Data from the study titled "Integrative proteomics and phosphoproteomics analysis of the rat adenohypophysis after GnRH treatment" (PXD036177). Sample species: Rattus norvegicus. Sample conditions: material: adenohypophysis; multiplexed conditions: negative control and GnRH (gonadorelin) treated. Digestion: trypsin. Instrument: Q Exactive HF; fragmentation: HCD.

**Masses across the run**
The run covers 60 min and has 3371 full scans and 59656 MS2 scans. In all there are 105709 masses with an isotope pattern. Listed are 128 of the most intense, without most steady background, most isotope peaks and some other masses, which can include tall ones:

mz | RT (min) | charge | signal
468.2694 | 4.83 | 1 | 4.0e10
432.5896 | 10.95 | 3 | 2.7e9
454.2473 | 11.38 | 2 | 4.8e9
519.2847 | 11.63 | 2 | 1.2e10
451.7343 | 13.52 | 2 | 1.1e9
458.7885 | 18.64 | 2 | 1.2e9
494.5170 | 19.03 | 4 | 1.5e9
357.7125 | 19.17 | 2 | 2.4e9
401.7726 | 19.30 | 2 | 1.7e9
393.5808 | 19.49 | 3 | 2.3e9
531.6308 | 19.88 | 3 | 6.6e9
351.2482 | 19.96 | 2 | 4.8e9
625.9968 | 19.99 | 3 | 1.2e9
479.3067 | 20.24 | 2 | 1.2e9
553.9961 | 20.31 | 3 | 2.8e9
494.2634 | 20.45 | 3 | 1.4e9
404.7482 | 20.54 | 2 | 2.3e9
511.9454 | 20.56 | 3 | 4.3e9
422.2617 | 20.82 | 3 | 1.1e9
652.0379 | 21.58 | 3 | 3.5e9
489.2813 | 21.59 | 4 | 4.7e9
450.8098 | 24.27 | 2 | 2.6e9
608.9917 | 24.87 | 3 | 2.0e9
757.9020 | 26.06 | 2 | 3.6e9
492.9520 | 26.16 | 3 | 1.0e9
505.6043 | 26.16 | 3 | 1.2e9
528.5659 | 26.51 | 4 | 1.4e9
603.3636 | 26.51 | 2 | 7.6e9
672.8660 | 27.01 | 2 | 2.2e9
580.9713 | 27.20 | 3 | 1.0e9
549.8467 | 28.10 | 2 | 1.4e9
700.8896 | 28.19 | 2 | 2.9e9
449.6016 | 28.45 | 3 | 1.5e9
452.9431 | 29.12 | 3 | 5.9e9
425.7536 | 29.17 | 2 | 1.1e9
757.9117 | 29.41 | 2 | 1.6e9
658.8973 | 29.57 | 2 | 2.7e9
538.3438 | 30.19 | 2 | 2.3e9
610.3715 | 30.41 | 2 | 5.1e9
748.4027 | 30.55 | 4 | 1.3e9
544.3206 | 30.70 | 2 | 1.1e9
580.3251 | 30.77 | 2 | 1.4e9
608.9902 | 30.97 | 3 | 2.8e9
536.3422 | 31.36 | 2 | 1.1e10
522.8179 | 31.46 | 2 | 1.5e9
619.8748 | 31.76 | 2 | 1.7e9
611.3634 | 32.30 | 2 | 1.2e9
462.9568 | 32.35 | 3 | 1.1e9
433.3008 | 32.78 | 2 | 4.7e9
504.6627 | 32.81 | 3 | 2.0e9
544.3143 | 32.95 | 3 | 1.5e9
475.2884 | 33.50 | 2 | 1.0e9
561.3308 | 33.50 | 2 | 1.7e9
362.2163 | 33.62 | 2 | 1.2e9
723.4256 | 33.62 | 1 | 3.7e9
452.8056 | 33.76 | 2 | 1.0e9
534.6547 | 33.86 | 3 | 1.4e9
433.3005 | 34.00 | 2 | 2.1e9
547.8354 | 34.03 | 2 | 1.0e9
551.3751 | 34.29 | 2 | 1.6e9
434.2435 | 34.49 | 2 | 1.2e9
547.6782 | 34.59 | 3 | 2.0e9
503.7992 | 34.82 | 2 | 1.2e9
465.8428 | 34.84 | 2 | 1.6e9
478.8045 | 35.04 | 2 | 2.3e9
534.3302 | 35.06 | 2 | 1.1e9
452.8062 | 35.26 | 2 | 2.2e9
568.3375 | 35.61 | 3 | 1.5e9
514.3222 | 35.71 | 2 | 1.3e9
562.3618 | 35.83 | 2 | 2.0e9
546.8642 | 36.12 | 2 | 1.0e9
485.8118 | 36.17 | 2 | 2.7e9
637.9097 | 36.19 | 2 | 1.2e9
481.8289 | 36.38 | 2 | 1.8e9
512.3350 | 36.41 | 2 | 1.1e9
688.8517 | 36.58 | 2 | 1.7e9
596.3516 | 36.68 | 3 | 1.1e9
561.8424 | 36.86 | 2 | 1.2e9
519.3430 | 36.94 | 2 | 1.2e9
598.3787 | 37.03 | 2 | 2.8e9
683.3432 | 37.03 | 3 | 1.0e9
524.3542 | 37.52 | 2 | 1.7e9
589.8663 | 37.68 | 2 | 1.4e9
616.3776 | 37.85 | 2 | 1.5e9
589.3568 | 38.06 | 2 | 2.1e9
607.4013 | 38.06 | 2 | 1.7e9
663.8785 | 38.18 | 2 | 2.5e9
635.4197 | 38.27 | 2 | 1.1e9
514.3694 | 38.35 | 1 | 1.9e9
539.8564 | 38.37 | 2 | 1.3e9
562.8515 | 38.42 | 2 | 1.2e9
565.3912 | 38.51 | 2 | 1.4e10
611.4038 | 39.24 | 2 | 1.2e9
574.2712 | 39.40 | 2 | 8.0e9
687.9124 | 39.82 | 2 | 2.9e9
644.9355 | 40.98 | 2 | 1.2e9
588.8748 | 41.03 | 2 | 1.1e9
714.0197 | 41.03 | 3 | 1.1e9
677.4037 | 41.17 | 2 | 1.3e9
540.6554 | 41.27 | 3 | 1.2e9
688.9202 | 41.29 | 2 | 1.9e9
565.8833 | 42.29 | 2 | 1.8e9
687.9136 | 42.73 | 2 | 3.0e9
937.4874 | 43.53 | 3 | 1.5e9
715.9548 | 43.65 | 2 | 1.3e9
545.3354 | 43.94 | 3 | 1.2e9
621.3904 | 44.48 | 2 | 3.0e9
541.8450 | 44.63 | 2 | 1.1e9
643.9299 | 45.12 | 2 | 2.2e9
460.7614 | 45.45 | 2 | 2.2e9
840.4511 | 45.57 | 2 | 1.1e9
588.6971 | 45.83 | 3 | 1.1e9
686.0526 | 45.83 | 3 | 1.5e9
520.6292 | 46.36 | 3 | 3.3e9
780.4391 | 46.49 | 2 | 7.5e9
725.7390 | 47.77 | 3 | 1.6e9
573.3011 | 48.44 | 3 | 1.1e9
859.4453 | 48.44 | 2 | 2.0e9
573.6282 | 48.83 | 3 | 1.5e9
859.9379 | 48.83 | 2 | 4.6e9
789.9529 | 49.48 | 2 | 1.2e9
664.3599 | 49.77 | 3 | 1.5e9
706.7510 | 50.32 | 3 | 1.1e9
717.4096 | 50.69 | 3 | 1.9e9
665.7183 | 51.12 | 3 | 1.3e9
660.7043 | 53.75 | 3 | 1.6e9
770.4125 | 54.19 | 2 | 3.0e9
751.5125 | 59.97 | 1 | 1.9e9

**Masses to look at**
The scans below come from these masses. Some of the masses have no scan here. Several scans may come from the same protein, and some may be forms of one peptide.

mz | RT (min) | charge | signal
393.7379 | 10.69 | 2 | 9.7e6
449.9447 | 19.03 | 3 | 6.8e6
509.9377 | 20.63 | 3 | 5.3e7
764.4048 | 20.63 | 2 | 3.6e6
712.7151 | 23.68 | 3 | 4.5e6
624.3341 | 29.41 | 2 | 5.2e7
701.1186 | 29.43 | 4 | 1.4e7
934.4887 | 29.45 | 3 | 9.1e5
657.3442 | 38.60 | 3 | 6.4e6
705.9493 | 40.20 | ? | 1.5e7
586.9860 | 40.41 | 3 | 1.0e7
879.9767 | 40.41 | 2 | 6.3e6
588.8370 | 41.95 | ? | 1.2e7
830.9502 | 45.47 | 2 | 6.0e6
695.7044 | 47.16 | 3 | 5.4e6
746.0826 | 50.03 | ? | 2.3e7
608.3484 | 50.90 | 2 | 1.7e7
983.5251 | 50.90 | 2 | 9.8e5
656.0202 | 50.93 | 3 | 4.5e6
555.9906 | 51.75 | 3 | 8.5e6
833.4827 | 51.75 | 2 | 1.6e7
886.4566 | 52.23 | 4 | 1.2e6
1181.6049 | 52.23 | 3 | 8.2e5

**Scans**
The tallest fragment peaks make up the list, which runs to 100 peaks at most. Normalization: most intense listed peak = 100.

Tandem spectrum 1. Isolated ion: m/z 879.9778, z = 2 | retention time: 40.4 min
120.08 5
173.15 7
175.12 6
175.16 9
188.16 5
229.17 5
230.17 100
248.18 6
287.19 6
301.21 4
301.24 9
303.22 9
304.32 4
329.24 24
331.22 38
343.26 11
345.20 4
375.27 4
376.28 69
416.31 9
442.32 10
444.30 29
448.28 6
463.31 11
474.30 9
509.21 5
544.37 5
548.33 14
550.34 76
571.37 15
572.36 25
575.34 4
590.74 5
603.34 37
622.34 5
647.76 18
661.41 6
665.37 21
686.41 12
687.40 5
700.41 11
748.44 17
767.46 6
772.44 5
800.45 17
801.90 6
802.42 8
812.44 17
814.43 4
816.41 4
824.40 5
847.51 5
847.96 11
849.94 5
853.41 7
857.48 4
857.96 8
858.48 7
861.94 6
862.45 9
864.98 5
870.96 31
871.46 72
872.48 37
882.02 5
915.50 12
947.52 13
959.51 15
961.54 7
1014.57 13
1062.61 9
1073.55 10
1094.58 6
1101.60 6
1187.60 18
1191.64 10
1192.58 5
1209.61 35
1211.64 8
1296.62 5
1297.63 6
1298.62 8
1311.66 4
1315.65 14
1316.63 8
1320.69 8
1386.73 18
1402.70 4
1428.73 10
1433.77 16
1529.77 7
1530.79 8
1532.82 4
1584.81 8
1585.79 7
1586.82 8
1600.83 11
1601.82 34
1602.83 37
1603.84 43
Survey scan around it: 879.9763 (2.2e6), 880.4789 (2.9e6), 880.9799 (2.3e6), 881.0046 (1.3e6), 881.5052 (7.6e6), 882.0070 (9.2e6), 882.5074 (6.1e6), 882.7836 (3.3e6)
Proposed peptide: (tmt)-TIQNNFFDSSK(tmt)
Est. probability: 99%
Lower-ranked matches: nothing close
Assigned peaks: 120.08 -> imm. F, 230.17 -> intact tag, 303.22 -> a1, 331.22 -> b1, 376.28 -> y1, 416.31 -> a2, 444.30 -> b2, 463.31 -> y2, 544.37 -> a3, 550.34 -> y3, 572.36 -> b3, 665.37 -> y4, 686.41 -> b4, 800.45 -> b5, 812.44 -> y5, 870.96 -> prec-H2O^2, 871.46 -> prec-NH3^2, 947.52 -> b6, 959.51 -> y6, 1073.55 -> y7, 1094.58 -> b7, 1187.60 -> y8, 1192.58 -> b8-NH3, 1209.61 -> b8, 1297.63 -> y9-H2O, 1298.62 -> y9-NH3, 1315.65 -> y9, 1428.73 -> y10

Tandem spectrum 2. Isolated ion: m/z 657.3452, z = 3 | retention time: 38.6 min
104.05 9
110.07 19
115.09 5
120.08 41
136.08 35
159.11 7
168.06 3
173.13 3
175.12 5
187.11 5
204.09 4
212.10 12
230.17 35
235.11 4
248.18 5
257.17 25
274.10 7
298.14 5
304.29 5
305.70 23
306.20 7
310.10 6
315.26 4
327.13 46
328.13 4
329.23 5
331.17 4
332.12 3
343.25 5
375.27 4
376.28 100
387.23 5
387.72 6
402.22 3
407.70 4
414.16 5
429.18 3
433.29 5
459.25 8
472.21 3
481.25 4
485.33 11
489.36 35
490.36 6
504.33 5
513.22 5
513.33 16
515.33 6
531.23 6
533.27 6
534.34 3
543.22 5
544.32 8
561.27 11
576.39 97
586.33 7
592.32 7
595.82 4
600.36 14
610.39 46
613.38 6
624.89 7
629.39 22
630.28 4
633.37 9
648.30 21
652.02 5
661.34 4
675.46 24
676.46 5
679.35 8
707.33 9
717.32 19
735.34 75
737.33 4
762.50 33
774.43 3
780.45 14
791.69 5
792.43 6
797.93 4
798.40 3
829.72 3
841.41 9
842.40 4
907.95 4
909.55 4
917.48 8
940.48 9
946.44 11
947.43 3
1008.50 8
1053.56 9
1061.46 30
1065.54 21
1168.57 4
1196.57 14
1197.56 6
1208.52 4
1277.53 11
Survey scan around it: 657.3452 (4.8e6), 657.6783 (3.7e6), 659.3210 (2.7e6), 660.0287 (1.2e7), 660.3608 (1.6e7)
Proposed peptide: (tmt)-DSESSPNDFSVSLK(tmt)
Est. probability: 99%
Lower-ranked matches: nothing close
Assigned peaks: 120.08 -> imm. F, 159.11 -> internal-SV-CO, 187.11 -> internal-SV, 212.10 -> internal-PN, 230.17 -> intact tag, 235.11 -> internal-FS, 327.13 -> internal-PND, 376.28 -> y1, 387.23 -> internal-SVSL, 489.36 -> y2, 561.27 -> b3, 576.39 -> y3, 648.30 -> b4, 675.46 -> y4, 717.32 -> b5-H2O, 735.34 -> b5, 762.50 -> y5, 1061.46 -> b8, 1208.52 -> b9

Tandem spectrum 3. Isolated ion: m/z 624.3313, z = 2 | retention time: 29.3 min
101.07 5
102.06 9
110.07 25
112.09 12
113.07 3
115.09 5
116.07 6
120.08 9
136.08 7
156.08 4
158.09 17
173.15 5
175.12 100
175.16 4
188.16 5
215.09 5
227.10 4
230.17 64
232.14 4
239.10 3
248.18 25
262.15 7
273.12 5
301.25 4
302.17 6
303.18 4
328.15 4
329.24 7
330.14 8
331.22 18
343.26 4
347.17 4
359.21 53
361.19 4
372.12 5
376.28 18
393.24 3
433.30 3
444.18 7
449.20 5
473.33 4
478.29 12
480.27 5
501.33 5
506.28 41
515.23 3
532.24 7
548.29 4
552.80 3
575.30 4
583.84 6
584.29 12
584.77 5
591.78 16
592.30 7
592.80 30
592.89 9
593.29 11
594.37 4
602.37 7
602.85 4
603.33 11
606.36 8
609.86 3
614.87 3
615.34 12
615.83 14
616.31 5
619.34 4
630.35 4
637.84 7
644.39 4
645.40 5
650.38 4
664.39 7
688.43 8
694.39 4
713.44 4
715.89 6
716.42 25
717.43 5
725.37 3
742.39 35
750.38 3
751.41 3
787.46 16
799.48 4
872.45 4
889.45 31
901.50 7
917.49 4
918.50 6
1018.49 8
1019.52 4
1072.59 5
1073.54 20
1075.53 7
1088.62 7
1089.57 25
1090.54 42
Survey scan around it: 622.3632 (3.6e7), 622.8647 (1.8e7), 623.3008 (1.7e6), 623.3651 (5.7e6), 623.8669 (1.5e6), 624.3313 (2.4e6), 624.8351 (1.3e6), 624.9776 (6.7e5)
Proposed peptide: (tmt)-EFPIANGDR
Est. probability: 98%
Lower-ranked matches: nothing close
Assigned peaks: 102.06 -> imm. E, 112.09 -> imm. R-NH3, 120.08 -> imm. F, 158.09 -> y1-NH3, 175.12 -> y1, 230.17 -> intact tag, 273.12 -> y2-NH3, 330.14 -> y3-NH3, 331.22 -> a1, 347.17 -> y3, 359.21 -> b1, 444.18 -> y4-NH3, 478.29 -> a2, 506.28 -> b2, 515.23 -> y5-NH3, 532.24 -> y5, 603.33 -> b3, 688.43 -> a4, 716.42 -> b4, 725.37 -> y7-NH3, 742.39 -> y7, 787.46 -> b5, 889.45 -> y8, 901.50 -> b6, 1073.54 -> b8

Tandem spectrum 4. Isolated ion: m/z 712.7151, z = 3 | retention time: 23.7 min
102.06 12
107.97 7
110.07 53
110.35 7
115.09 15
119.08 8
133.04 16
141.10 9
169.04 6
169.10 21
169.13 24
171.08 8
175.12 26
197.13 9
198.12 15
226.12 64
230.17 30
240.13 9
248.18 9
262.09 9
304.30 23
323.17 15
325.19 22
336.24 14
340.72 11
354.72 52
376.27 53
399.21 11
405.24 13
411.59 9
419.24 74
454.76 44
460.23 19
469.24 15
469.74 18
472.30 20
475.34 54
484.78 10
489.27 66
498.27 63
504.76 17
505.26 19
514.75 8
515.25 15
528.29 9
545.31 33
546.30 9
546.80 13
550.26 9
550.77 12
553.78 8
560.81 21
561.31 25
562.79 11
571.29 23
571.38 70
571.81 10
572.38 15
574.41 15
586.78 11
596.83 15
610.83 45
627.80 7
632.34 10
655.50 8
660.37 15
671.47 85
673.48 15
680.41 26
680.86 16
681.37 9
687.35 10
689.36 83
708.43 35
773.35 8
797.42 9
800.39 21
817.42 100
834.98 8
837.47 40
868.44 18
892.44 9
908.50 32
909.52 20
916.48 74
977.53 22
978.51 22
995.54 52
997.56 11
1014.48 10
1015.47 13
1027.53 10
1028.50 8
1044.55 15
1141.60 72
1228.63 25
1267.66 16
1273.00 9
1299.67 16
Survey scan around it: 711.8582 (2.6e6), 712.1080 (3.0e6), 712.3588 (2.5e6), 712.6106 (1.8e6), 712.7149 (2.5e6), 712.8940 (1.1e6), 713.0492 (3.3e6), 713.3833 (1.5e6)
Proposed peptide: (tmt)-ELVHEASPQVQGSPSSVR
Est. probability: 99%
Lower-ranked matches: nothing close
Assigned peaks: 102.06 -> imm. E, 110.07 -> imm. H, 175.12 -> y1, 198.12 -> internal-PQ-CO, 226.12 -> internal-PQ, 230.17 -> intact tag, 325.19 -> internal-PQV, 354.72 -> b4^2, 419.24 -> b5^2, 454.76 -> b6^2, 472.30 -> b2, 489.27 -> b7-H2O^2, 498.27 -> b7^2, 528.29 -> y5-NH3, 545.31 -> y5, 546.80 -> b8^2, 562.79 -> y11-NH3^2, 610.83 -> b9^2, 632.34 -> y6, 660.37 -> b10^2, 689.36 -> y7, 708.43 -> b4, 800.39 -> y8-NH3, 817.42 -> y8, 837.47 -> b5, 908.50 -> b6, 916.48 -> y9, 977.53 -> b7-H2O, 995.54 -> b7, 1027.53 -> y10-NH3, 1044.55 -> y10, 1141.60 -> y11, 1228.63 -> y12, 1299.67 -> y13

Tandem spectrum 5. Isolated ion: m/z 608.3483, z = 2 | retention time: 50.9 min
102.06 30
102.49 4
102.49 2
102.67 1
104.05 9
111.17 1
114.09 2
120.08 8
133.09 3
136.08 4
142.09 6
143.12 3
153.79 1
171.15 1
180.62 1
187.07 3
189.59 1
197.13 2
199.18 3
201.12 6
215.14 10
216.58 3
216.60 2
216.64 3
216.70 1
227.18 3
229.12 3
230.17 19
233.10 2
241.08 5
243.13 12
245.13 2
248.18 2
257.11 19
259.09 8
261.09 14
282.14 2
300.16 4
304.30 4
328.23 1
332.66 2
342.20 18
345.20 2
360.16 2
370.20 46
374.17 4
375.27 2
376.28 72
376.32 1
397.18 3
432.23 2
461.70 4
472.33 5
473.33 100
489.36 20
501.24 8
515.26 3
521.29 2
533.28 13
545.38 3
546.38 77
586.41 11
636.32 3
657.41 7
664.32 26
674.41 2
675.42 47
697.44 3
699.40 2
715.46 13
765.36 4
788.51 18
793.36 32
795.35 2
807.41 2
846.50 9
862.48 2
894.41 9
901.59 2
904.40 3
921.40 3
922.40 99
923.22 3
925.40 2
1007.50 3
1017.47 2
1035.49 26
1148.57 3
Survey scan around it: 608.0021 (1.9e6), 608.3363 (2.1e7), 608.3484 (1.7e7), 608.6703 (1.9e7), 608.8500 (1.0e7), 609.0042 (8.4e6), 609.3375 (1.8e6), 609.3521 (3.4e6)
Proposed peptide: (ac)-VDIMELPK(tmt)
Est. probability: 99%
Lower-ranked matches: nothing close
Assigned peaks: 102.06 -> imm. E, 104.05 -> imm. M, 114.09 -> a1, 142.09 -> b1, 229.12 -> a2, 230.17 -> intact tag, 257.11 -> b2, 342.20 -> a3, 360.16 -> internal-DIM, 370.20 -> b3, 374.17 -> internal-IME, 376.28 -> y1, 473.33 -> y2, 501.24 -> b4, 586.41 -> y3, 697.44 -> y4-H2O, 715.46 -> y4, 846.50 -> y5
Further peaks fit a co-eluting peptide: (tmt)-DSTMEEILEGLK(tmt) [z=3] - 432.23 -> b2, 489.36 -> y2, 533.28 -> b3, 546.38 -> y3, 664.32 -> b4, 675.42 -> y4, 788.51 -> y5, 793.36 -> b5, 922.40 -> b6, 1035.49 -> b7, 1148.57 -> b8

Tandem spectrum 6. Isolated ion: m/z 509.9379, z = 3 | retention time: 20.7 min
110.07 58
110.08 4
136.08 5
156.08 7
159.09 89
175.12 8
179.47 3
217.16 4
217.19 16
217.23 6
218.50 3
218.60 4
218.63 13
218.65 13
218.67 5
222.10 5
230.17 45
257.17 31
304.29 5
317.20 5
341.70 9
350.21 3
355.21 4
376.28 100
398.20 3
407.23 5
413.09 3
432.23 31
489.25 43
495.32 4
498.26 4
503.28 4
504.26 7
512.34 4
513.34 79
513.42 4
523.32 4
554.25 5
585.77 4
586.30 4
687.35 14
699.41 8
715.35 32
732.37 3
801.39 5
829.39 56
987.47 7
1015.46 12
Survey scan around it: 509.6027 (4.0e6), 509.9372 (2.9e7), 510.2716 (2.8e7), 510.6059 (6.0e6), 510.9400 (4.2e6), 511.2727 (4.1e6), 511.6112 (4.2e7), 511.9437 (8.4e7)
Proposed peptide: (tmt)-SN(deam)GPENWHK(tmt)
Est. probability: 99%
Lower-ranked matches: nothing close
Assigned peaks: 110.07 -> imm. H, 159.09 -> imm. W, 230.17 -> intact tag, 257.17 -> y2^2, 317.20 -> b1, 341.70 -> y3-NH3^2, 350.21 -> y3^2, 376.28 -> y1, 407.23 -> y4^2, 432.23 -> b2, 489.25 -> b3, 504.26 -> prec-NH3^3, 513.34 -> y2, 586.30 -> b4, 687.35 -> a5, 699.41 -> y3, 715.35 -> b5, 801.39 -> a6, 829.39 -> b6, 1015.46 -> b7

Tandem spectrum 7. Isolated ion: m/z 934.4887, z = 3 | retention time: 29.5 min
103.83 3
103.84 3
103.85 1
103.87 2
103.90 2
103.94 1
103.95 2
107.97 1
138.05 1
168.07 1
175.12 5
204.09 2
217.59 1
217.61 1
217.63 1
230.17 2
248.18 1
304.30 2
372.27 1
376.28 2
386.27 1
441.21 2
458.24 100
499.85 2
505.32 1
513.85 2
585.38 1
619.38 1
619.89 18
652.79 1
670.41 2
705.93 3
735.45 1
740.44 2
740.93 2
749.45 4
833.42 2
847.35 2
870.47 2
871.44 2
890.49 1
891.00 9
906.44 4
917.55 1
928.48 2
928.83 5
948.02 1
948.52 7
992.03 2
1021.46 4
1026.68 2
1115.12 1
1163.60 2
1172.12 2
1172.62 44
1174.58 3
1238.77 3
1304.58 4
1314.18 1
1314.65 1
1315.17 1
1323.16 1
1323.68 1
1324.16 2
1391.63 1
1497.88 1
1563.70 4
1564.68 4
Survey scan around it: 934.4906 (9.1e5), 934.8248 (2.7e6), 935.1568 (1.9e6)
Proposed peptide: (tmt)-RK(tmt)PSVPDTASPADDSFVDPGER
Est. probability: 99%
Lower-ranked matches: nothing close
Assigned peaks: 175.12 -> y1, 230.17 -> intact tag, 372.27 -> b2^2, 386.27 -> b1, 441.21 -> y4-NH3, 458.24 -> y4, 513.85 -> b5^2, 619.89 -> b7^2, 652.79 -> y12^2, 670.41 -> b8^2, 705.93 -> b9^2, 740.44 -> b10-H2O^2, 740.93 -> b10-NH3^2, 749.45 -> b10^2, 891.00 -> b13^2, 906.44 -> y8, 928.48 -> prec-H2O^3, 928.83 -> prec-NH3^3, 948.52 -> b14^2, 992.03 -> b15^2, 1021.46 -> y9, 1026.68 -> b5, 1115.12 -> b17^2, 1163.60 -> b18-H2O^2, 1172.62 -> b18^2, 1238.77 -> b7, 1304.58 -> y12, 1314.18 -> b21^2, 1391.63 -> y13, 1497.88 -> b10, 1563.70 -> y15

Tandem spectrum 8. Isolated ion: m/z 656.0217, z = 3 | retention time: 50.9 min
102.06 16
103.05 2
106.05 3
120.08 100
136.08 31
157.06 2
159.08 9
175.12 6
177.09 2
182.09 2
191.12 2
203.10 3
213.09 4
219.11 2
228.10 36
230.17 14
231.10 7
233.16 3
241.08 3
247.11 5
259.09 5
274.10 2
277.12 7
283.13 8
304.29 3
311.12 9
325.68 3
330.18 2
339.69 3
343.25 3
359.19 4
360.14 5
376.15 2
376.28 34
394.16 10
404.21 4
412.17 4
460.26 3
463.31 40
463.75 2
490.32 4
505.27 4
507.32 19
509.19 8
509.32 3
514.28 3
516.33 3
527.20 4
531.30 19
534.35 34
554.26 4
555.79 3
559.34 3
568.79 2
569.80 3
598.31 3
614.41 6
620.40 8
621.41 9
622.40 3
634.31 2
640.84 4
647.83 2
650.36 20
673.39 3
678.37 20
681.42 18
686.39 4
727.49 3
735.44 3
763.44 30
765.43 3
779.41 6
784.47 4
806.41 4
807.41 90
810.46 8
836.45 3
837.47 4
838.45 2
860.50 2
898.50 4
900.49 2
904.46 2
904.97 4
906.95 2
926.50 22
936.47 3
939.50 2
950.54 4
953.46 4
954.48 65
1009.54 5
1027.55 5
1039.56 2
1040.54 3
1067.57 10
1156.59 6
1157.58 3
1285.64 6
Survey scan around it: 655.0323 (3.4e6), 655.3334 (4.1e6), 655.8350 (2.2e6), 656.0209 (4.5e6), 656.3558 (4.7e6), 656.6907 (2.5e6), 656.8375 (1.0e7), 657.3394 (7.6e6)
Proposed peptide: (tmt)-LFC(cam)LYTEEFASK(tmt)
Est. probability: 99%
Lower-ranked matches: nothing close
Assigned peaks: 102.06 -> imm. E, 120.08 -> imm. F, 136.08 -> imm. Y, 230.17 -> intact tag, 343.25 -> b1, 360.14 -> internal-TEE, 376.15 -> internal-YTE-H2O, 376.28 -> y1, 394.16 -> internal-YTE, 463.31 -> y2, 490.32 -> b2, 516.33 -> y3-H2O, 534.35 -> y3, 650.36 -> b3, 681.42 -> y4, 735.44 -> a4, 763.44 -> b4, 810.46 -> y5, 926.50 -> b5, 939.50 -> y6, 1009.54 -> b6-H2O, 1027.55 -> b6, 1040.54 -> y7, 1156.59 -> b7, 1285.64 -> b8

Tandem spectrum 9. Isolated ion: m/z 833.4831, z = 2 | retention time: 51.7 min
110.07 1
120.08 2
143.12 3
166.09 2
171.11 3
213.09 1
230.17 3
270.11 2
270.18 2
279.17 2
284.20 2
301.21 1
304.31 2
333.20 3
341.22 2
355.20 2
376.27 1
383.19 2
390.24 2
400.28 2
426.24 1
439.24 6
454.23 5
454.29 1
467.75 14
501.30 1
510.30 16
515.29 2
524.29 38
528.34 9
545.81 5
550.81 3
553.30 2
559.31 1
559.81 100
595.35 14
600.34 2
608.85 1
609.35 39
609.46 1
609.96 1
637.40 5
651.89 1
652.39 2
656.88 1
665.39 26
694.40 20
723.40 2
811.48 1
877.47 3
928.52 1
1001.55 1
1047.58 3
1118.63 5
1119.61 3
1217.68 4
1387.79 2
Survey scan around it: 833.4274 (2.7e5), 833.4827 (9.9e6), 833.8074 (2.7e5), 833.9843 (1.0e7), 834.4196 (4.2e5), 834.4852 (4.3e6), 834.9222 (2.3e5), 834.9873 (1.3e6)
Proposed peptide: (tmt)-AVQHPDGLAVLGIF
Est. probability: 99%
Lower-ranked matches: nothing close
Assigned peaks: 110.07 -> imm. H, 120.08 -> imm. F, 143.12 -> internal-GL-CO, 166.09 -> y1, 171.11 -> internal-GL, 213.09 -> internal-PD, 230.17 -> intact tag, 270.11 -> internal-PDG, 270.18 -> internal-VLG, 279.17 -> y2, 284.20 -> internal-LAV, 301.21 -> b1, 341.22 -> internal-GLAV, 383.19 -> internal-PDGL, 400.28 -> b2, 454.23 -> internal-PDGLA, 467.75 -> b7^2, 515.29 -> b8-H2O^2, 524.29 -> b8^2, 528.34 -> b3, 550.81 -> b9-H2O^2, 553.30 -> internal-PDGLAV, 559.81 -> b9^2, 600.34 -> b10-H2O^2, 609.35 -> b10^2, 637.40 -> a4, 656.88 -> b11-H2O^2, 665.39 -> b4, 694.40 -> b12^2, 877.47 -> b6, 1047.58 -> b8, 1118.63 -> b9, 1217.68 -> b10, 1387.79 -> b12

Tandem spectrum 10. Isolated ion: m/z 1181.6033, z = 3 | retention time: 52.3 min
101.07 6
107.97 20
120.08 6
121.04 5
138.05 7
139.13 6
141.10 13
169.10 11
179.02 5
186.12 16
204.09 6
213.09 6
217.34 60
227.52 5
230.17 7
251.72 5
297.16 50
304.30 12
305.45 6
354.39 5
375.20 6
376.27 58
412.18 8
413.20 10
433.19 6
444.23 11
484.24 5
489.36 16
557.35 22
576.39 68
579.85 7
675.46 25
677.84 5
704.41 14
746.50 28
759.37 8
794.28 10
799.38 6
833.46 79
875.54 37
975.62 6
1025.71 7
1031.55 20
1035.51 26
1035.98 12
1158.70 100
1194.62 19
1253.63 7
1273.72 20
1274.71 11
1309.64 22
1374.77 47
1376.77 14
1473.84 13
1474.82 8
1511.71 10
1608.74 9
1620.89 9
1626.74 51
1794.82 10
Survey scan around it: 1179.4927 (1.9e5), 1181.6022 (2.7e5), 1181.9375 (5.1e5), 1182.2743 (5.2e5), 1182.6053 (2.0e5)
Proposed peptide: (tmt)-LVDFEPTYDSDDPAQFVTDPSVEAVSIK(tmt)
Est. probability: 99%
Lower-ranked matches: nothing close
Assigned peaks: 101.07 -> imm. Q, 120.08 -> imm. F, 141.10 -> internal-PA-CO, 169.10 -> internal-PA, 213.09 -> internal-DP, 230.17 -> intact tag, 297.16 -> internal-PAQ, 375.20 -> internal-QFV, 376.27 -> y1, 412.18 -> internal-DPAQ, 413.20 -> internal-VTDP, 444.23 -> internal-PAQF, 484.24 -> internal-PSVEA, 489.36 -> y2, 557.35 -> b3, 576.39 -> y3, 579.85 -> y9^2, 675.46 -> y4, 704.41 -> b4, 746.50 -> y5, 833.46 -> b5, 875.54 -> y6, 1031.55 -> b7, 1158.70 -> y9, 1194.62 -> b8, 1273.72 -> y10, 1309.64 -> b9, 1374.77 -> y11, 1473.84 -> y12, 1511.71 -> b11, 1608.74 -> b12-H2O, 1620.89 -> y13, 1626.74 -> b12, 1794.82 -> b14

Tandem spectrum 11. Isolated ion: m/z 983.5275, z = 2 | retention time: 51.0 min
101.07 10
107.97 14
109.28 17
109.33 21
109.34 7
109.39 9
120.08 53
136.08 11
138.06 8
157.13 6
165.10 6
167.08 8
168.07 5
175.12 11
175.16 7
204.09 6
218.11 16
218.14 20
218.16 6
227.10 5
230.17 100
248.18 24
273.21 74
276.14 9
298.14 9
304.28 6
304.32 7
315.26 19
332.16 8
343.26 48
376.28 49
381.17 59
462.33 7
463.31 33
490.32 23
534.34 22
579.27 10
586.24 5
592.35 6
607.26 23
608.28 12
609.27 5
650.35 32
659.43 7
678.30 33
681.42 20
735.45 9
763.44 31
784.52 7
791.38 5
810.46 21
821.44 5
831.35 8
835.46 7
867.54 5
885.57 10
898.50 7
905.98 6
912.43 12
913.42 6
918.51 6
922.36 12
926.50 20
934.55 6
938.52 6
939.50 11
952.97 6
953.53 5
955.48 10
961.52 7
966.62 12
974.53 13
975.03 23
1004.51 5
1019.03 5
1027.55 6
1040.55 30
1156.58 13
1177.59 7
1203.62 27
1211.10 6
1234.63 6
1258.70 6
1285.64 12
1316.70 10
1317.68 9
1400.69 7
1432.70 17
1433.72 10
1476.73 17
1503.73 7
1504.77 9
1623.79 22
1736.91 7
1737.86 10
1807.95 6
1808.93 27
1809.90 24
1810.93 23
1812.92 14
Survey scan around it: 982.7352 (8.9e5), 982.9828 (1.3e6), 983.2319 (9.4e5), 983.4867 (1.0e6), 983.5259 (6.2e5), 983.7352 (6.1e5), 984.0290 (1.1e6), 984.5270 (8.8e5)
The same neutral mass as scan 8, in a different charge state and at about the same time. The peaks in common include that scan's b8, y1, y2, y3, y4, y5, y6 and y7.
Proposed peptide: (tmt)-LFC(cam)LYTEEFASK(tmt)
Est. probability: 99%
Lower-ranked matches: nothing close
Assigned peaks: 120.08 -> imm. F, 136.08 -> imm. Y, 230.17 -> intact tag, 315.26 -> a1, 343.26 -> b1, 376.28 -> y1, 462.33 -> a2, 463.31 -> y2, 490.32 -> b2, 534.34 -> y3, 650.35 -> b3, 681.42 -> y4, 735.45 -> a4, 763.44 -> b4, 810.46 -> y5, 898.50 -> a5, 926.50 -> b5, 939.50 -> y6, 974.53 -> prec-H2O^2, 975.03 -> prec-H2O^2 M+1, 1027.55 -> b6, 1040.55 -> y7, 1156.58 -> b7, 1203.62 -> y8, 1285.64 -> b8, 1316.70 -> y9, 1432.70 -> b9, 1476.73 -> y10, 1503.73 -> b10, 1623.79 -> y11

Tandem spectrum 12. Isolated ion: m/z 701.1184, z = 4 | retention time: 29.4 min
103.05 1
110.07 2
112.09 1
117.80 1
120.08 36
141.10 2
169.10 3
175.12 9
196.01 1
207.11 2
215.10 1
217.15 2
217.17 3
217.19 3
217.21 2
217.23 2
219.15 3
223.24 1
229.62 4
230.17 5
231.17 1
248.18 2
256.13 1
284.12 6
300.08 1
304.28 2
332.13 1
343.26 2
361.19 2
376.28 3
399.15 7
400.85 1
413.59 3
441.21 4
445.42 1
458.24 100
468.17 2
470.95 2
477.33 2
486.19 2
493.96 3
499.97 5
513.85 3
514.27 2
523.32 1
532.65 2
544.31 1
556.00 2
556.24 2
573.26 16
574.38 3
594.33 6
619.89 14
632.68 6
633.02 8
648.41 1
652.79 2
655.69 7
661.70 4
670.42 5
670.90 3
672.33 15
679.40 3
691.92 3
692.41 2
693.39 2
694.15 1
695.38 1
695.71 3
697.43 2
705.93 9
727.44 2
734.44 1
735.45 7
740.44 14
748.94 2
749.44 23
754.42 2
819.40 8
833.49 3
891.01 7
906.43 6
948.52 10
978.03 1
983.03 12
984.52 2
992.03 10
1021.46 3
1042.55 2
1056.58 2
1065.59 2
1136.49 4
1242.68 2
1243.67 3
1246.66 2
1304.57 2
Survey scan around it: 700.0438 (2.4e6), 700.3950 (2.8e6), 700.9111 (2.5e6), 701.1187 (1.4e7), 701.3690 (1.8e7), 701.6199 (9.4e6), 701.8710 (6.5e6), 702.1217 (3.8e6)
Same neutral mass as scan 7, in a different charge state and at about the same time. The peaks in common include that scan's b14^2, b15^2, y1, y4, y8, y9, y12 and y12^2.
Proposed peptide: (tmt)-RK(tmt)PSVPDTASPADDSFVDPGER
Est. probability: 99%
Lower-ranked matches: nothing close
Assigned peaks: 112.09 -> imm. R-NH3, 120.08 -> imm. F, 141.10 -> internal-PA-CO, 169.10 -> internal-PA, 175.12 -> y1, 215.10 -> internal-VD, 229.62 -> y4^2, 230.17 -> intact tag, 256.13 -> internal-ASP, 284.12 -> internal-PAD, 361.19 -> y3, 399.15 -> internal-PADD, 413.59 -> b7^3, 441.21 -> y4-NH3, 458.24 -> y4, 470.95 -> b9^3, 486.19 -> internal-PADDS, 499.97 -> b10^3, 513.85 -> b5^2, 556.00 -> b12^3, 556.24 -> y5-NH3, 573.26 -> y5, 594.33 -> b13^3, 619.89 -> b7^2, 632.68 -> b14^3, 633.02 -> b14^3 M+1, 652.79 -> y12^2, 661.70 -> b15^3, 670.42 -> b8^2, 672.33 -> y6, 705.93 -> b9^2, 740.44 -> b10-H2O^2, 749.44 -> b10^2, 819.40 -> y7, 833.49 -> b12^2, 891.01 -> b13^2, 906.43 -> y8, 948.52 -> b14^2, 983.03 -> b15-H2O^2, 992.03 -> b15^2, 1021.46 -> y9, 1136.49 -> y10, 1304.57 -> y12

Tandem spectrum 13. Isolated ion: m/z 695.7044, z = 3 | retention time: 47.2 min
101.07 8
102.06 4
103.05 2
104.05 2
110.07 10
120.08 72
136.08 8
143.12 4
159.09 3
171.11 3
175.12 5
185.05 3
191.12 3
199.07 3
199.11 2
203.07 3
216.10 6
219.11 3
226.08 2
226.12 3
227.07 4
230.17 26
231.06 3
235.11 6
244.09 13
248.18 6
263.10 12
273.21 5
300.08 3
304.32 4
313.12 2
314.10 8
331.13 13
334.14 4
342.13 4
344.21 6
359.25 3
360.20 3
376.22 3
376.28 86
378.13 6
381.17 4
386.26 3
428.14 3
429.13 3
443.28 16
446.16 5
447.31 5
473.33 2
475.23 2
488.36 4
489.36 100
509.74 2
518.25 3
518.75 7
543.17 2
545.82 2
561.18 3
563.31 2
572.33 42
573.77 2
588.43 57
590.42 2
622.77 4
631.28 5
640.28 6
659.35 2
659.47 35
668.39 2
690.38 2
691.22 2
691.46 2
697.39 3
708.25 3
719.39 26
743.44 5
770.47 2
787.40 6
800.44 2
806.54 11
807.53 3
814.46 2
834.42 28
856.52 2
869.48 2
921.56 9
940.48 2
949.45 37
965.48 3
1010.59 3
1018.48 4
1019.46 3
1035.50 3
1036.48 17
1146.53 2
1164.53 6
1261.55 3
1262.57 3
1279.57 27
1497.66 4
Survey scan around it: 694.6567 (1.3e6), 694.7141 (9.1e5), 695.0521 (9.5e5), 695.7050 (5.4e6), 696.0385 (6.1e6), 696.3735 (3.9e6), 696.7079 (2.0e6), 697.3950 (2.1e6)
Proposed peptide: (tmt)-NVEFDDSQDFAVLK(tmt)
Est. probability: 99%
Lower-ranked matches: nothing close
Assigned peaks: 101.07 -> imm. Q, 102.06 -> imm. E, 120.08 -> imm. F, 143.12 -> internal-AV-CO, 171.11 -> internal-AV, 185.05 -> internal-DS-H2O, 191.12 -> internal-FA-CO, 203.07 -> internal-DS, 216.10 -> internal-SQ, 219.11 -> internal-FA, 230.17 -> intact tag, 231.06 -> internal-DD, 235.11 -> internal-FD-CO, 244.09 -> internal-QD, 263.10 -> internal-FD, 313.12 -> internal-DSQ-H2O, 331.13 -> internal-DSQ, 334.14 -> internal-DFA, 344.21 -> b1, 359.25 -> y1-NH3, 376.28 -> y1, 378.13 -> internal-FDD, 443.28 -> b2, 446.16 -> internal-DDSQ, 489.36 -> y2, 572.33 -> b3, 588.43 -> y3, 659.47 -> y4, 719.39 -> b4, 806.54 -> y5, 834.42 -> b5, 921.56 -> y6, 949.45 -> b6, 1018.48 -> b7-H2O, 1019.46 -> b7-NH3, 1036.48 -> b7, 1146.53 -> b8-H2O, 1164.53 -> b8, 1261.55 -> b9-H2O, 1279.57 -> b9, 1497.66 -> b11

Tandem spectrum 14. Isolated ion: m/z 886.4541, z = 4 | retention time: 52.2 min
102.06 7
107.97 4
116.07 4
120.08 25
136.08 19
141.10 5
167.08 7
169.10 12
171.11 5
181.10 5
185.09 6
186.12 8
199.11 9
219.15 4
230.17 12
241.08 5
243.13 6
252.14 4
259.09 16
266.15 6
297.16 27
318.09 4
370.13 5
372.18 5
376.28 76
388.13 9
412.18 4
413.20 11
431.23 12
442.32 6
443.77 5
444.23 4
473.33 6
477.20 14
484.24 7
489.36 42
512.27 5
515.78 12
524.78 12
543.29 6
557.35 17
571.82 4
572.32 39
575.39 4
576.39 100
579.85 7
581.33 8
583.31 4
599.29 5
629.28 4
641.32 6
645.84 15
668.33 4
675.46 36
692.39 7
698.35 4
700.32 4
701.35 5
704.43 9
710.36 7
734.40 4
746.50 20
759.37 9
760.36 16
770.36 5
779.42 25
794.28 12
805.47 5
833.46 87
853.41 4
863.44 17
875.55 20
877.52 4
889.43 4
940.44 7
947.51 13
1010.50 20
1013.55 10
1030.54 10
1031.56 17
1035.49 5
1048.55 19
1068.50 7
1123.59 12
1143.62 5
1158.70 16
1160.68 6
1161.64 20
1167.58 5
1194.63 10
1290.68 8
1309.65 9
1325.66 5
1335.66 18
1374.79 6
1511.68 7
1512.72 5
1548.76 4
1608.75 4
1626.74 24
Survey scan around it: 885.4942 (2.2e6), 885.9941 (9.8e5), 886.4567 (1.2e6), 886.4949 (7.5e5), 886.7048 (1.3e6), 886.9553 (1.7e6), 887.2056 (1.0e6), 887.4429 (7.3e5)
The same neutral mass as scan 10, at another charge and at about the same time. Recurring here: that scan's y2, y3, y4, y5, y6, y9, y9^2 and y11.
Proposed peptide: (tmt)-LVDFEPTYDSDDPAQFVTDPSVEAVSIK(tmt)
Est. probability: 99%
Lower-ranked matches: nothing close
Assigned peaks: 102.06 -> imm. E, 120.08 -> imm. F, 136.08 -> imm. Y, 141.10 -> internal-PA-CO, 167.08 -> internal-PS-H2O, 169.10 -> internal-PA, 171.11 -> internal-AV, 181.10 -> internal-PT-H2O, 185.09 -> internal-PS, 199.11 -> internal-PT, 230.17 -> intact tag, 297.16 -> internal-PAQ, 318.09 -> internal-DSD, 376.28 -> y1, 412.18 -> internal-DPAQ, 413.20 -> internal-VTDP, 442.32 -> b2, 444.23 -> internal-PAQF, 477.20 -> internal-PTYD, 484.24 -> internal-PSVEA, 489.36 -> y2, 543.29 -> internal-PAQFV, 557.35 -> b3, 576.39 -> y3, 579.85 -> y9^2, 583.31 -> internal-PSVEAV, 675.46 -> y4, 704.43 -> b4, 746.50 -> y5, 805.47 -> a5, 833.46 -> b5, 875.55 -> y6, 1013.55 -> b7-H2O, 1031.56 -> b7, 1158.70 -> y9, 1194.63 -> b8, 1309.65 -> b9, 1374.79 -> y11, 1608.75 -> b12-H2O, 1626.74 -> b12

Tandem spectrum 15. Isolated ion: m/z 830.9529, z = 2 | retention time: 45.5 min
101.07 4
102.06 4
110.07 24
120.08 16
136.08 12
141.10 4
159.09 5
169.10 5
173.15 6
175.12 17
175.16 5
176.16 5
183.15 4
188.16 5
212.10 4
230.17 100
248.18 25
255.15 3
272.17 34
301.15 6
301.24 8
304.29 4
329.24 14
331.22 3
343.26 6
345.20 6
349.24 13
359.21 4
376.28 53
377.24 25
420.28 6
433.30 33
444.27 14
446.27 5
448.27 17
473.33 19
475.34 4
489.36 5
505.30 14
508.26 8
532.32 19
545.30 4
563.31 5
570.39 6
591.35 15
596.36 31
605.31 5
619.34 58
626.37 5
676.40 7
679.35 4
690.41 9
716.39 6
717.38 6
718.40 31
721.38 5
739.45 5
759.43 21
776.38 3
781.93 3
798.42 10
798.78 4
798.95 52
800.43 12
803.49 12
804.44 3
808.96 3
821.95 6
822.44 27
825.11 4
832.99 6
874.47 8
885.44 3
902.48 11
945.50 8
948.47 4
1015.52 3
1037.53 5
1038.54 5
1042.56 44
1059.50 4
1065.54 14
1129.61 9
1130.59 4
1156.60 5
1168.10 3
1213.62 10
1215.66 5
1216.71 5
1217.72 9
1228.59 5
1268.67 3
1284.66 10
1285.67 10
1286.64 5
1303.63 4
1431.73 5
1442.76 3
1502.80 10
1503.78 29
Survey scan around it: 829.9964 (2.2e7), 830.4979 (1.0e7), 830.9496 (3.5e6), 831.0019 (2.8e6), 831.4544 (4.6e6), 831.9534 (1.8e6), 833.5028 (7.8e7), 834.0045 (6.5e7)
Proposed peptide: (tmt)-FAGNPWYYGK(tmt)
Est. probability: 99%
Lower-ranked matches: nothing close
Assigned peaks: 120.08 -> imm. F, 136.08 -> imm. Y, 159.09 -> imm. W, 230.17 -> intact tag, 349.24 -> a1, 376.28 -> y1, 377.24 -> b1, 420.28 -> a2, 433.30 -> y2, 448.27 -> b2, 505.30 -> b3, 591.35 -> a4, 596.36 -> y3, 619.34 -> b4, 716.39 -> b5, 759.43 -> y4, 821.95 -> prec-H2O^2, 822.44 -> prec-NH3^2, 874.47 -> a6, 885.44 -> b6-NH3, 902.48 -> b6, 945.50 -> y5, 1042.56 -> y6, 1065.54 -> b7, 1156.60 -> y7, 1213.62 -> y8, 1228.59 -> b8, 1284.66 -> y9, 1285.67 -> y9 M+1

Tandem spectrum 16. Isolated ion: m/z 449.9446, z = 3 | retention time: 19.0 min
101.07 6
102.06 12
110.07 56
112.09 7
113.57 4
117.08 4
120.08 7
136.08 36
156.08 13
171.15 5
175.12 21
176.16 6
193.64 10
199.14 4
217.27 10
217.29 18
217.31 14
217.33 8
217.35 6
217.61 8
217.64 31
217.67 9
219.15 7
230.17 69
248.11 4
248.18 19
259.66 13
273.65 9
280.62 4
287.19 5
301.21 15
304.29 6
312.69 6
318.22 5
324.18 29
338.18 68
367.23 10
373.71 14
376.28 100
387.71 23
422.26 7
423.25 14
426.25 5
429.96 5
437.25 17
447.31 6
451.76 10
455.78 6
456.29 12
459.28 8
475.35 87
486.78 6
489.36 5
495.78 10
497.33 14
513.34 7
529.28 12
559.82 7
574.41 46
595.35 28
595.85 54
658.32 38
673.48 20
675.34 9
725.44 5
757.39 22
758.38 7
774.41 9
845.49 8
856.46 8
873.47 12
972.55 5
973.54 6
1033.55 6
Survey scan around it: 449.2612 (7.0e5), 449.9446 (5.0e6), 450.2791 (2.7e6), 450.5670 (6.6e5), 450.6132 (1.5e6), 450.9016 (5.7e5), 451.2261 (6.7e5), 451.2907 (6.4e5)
Proposed peptide: (tmt)-RC(cam)EVVVK(tmt)
Est. probability: 99%
Lower-ranked matches: nothing close
Assigned peaks: 102.06 -> imm. E, 112.09 -> imm. R-NH3, 171.15 -> internal-VV-CO, 193.64 -> b1^2, 199.14 -> internal-VV, 230.17 -> intact tag, 273.65 -> b2^2, 338.18 -> b3^2, 376.28 -> y1, 387.71 -> b4^2, 437.25 -> b5^2, 475.35 -> y2, 486.78 -> b6^2, 529.28 -> b2-NH3, 574.41 -> y3, 658.32 -> b3-NH3, 673.48 -> y4, 675.34 -> b3, 757.39 -> b4-NH3, 774.41 -> b4, 845.49 -> a5, 856.46 -> b5-NH3, 873.47 -> b5, 972.55 -> b6

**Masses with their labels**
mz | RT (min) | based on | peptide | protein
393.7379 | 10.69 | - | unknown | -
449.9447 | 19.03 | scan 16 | (tmt)-RC(cam)EVVVK(tmt) | Zdbf2
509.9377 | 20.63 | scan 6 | (tmt)-SN(deam)GPENWHK(tmt) | Ca2
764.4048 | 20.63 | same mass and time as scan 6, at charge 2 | (tmt)-SN(deam)GPENWHK(tmt) | Ca2
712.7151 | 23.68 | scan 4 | (tmt)-ELVHEASPQVQGSPSSVR | Zdbf2
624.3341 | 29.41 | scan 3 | (tmt)-EFPIANGDR | Ca2
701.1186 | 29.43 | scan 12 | (tmt)-RK(tmt)PSVPDTASPADDSFVDPGER | Nck1
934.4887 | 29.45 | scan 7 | (tmt)-RK(tmt)PSVPDTASPADDSFVDPGER | Nck1
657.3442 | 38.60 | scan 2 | (tmt)-DSESSPNDFSVSLK(tmt) | Nck1
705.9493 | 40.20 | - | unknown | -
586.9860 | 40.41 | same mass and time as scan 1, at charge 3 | (tmt)-TIQNNFFDSSK(tmt) | Synj1
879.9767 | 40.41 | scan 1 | (tmt)-TIQNNFFDSSK(tmt) | Synj1
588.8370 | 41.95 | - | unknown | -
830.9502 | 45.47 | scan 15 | (tmt)-FAGNPWYYGK(tmt) | Nck1
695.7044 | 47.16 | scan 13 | (tmt)-NVEFDDSQDFAVLK(tmt) | Ca2
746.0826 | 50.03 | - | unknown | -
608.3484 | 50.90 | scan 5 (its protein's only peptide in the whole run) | (ac)-VDIMELPK(tmt) | Rpa3 (rests on one peptide)
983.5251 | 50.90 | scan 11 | (tmt)-LFC(cam)LYTEEFASK(tmt) | Dhx32
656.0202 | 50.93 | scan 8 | (tmt)-LFC(cam)LYTEEFASK(tmt) | Dhx32
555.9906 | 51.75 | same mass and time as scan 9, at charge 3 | (tmt)-AVQHPDGLAVLGIF | Ca2
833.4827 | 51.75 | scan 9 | (tmt)-AVQHPDGLAVLGIF | Ca2
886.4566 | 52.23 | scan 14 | (tmt)-LVDFEPTYDSDDPAQFVTDPSVEAVSIK(tmt) | Zdbf2
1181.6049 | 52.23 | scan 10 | (tmt)-LVDFEPTYDSDDPAQFVTDPSVEAVSIK(tmt) | Zdbf2

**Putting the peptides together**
- Scans 2, 7, 12 and 15: 3 peptides of Cytoplasmic protein (Nck1, A0A9K3Y859). These scans cover residues 82-103, 277-286 and 309-322 of its 377 residues.
- Scans 3, 6, 9 and 13: 4 peptides of Carbonic anhydrase 2 (Ca2, P27139). These scans cover residues 10-27, 67-80 and 133-146 of its 260 residues.
- Scans 4, 10, 14 and 16: 3 peptides of Zinc finger, DBF-type containing 2 (Zdbf2, D4A582). These scans cover residues 956-962, 1439-1466 and 1838-1855 of its 2376 residues.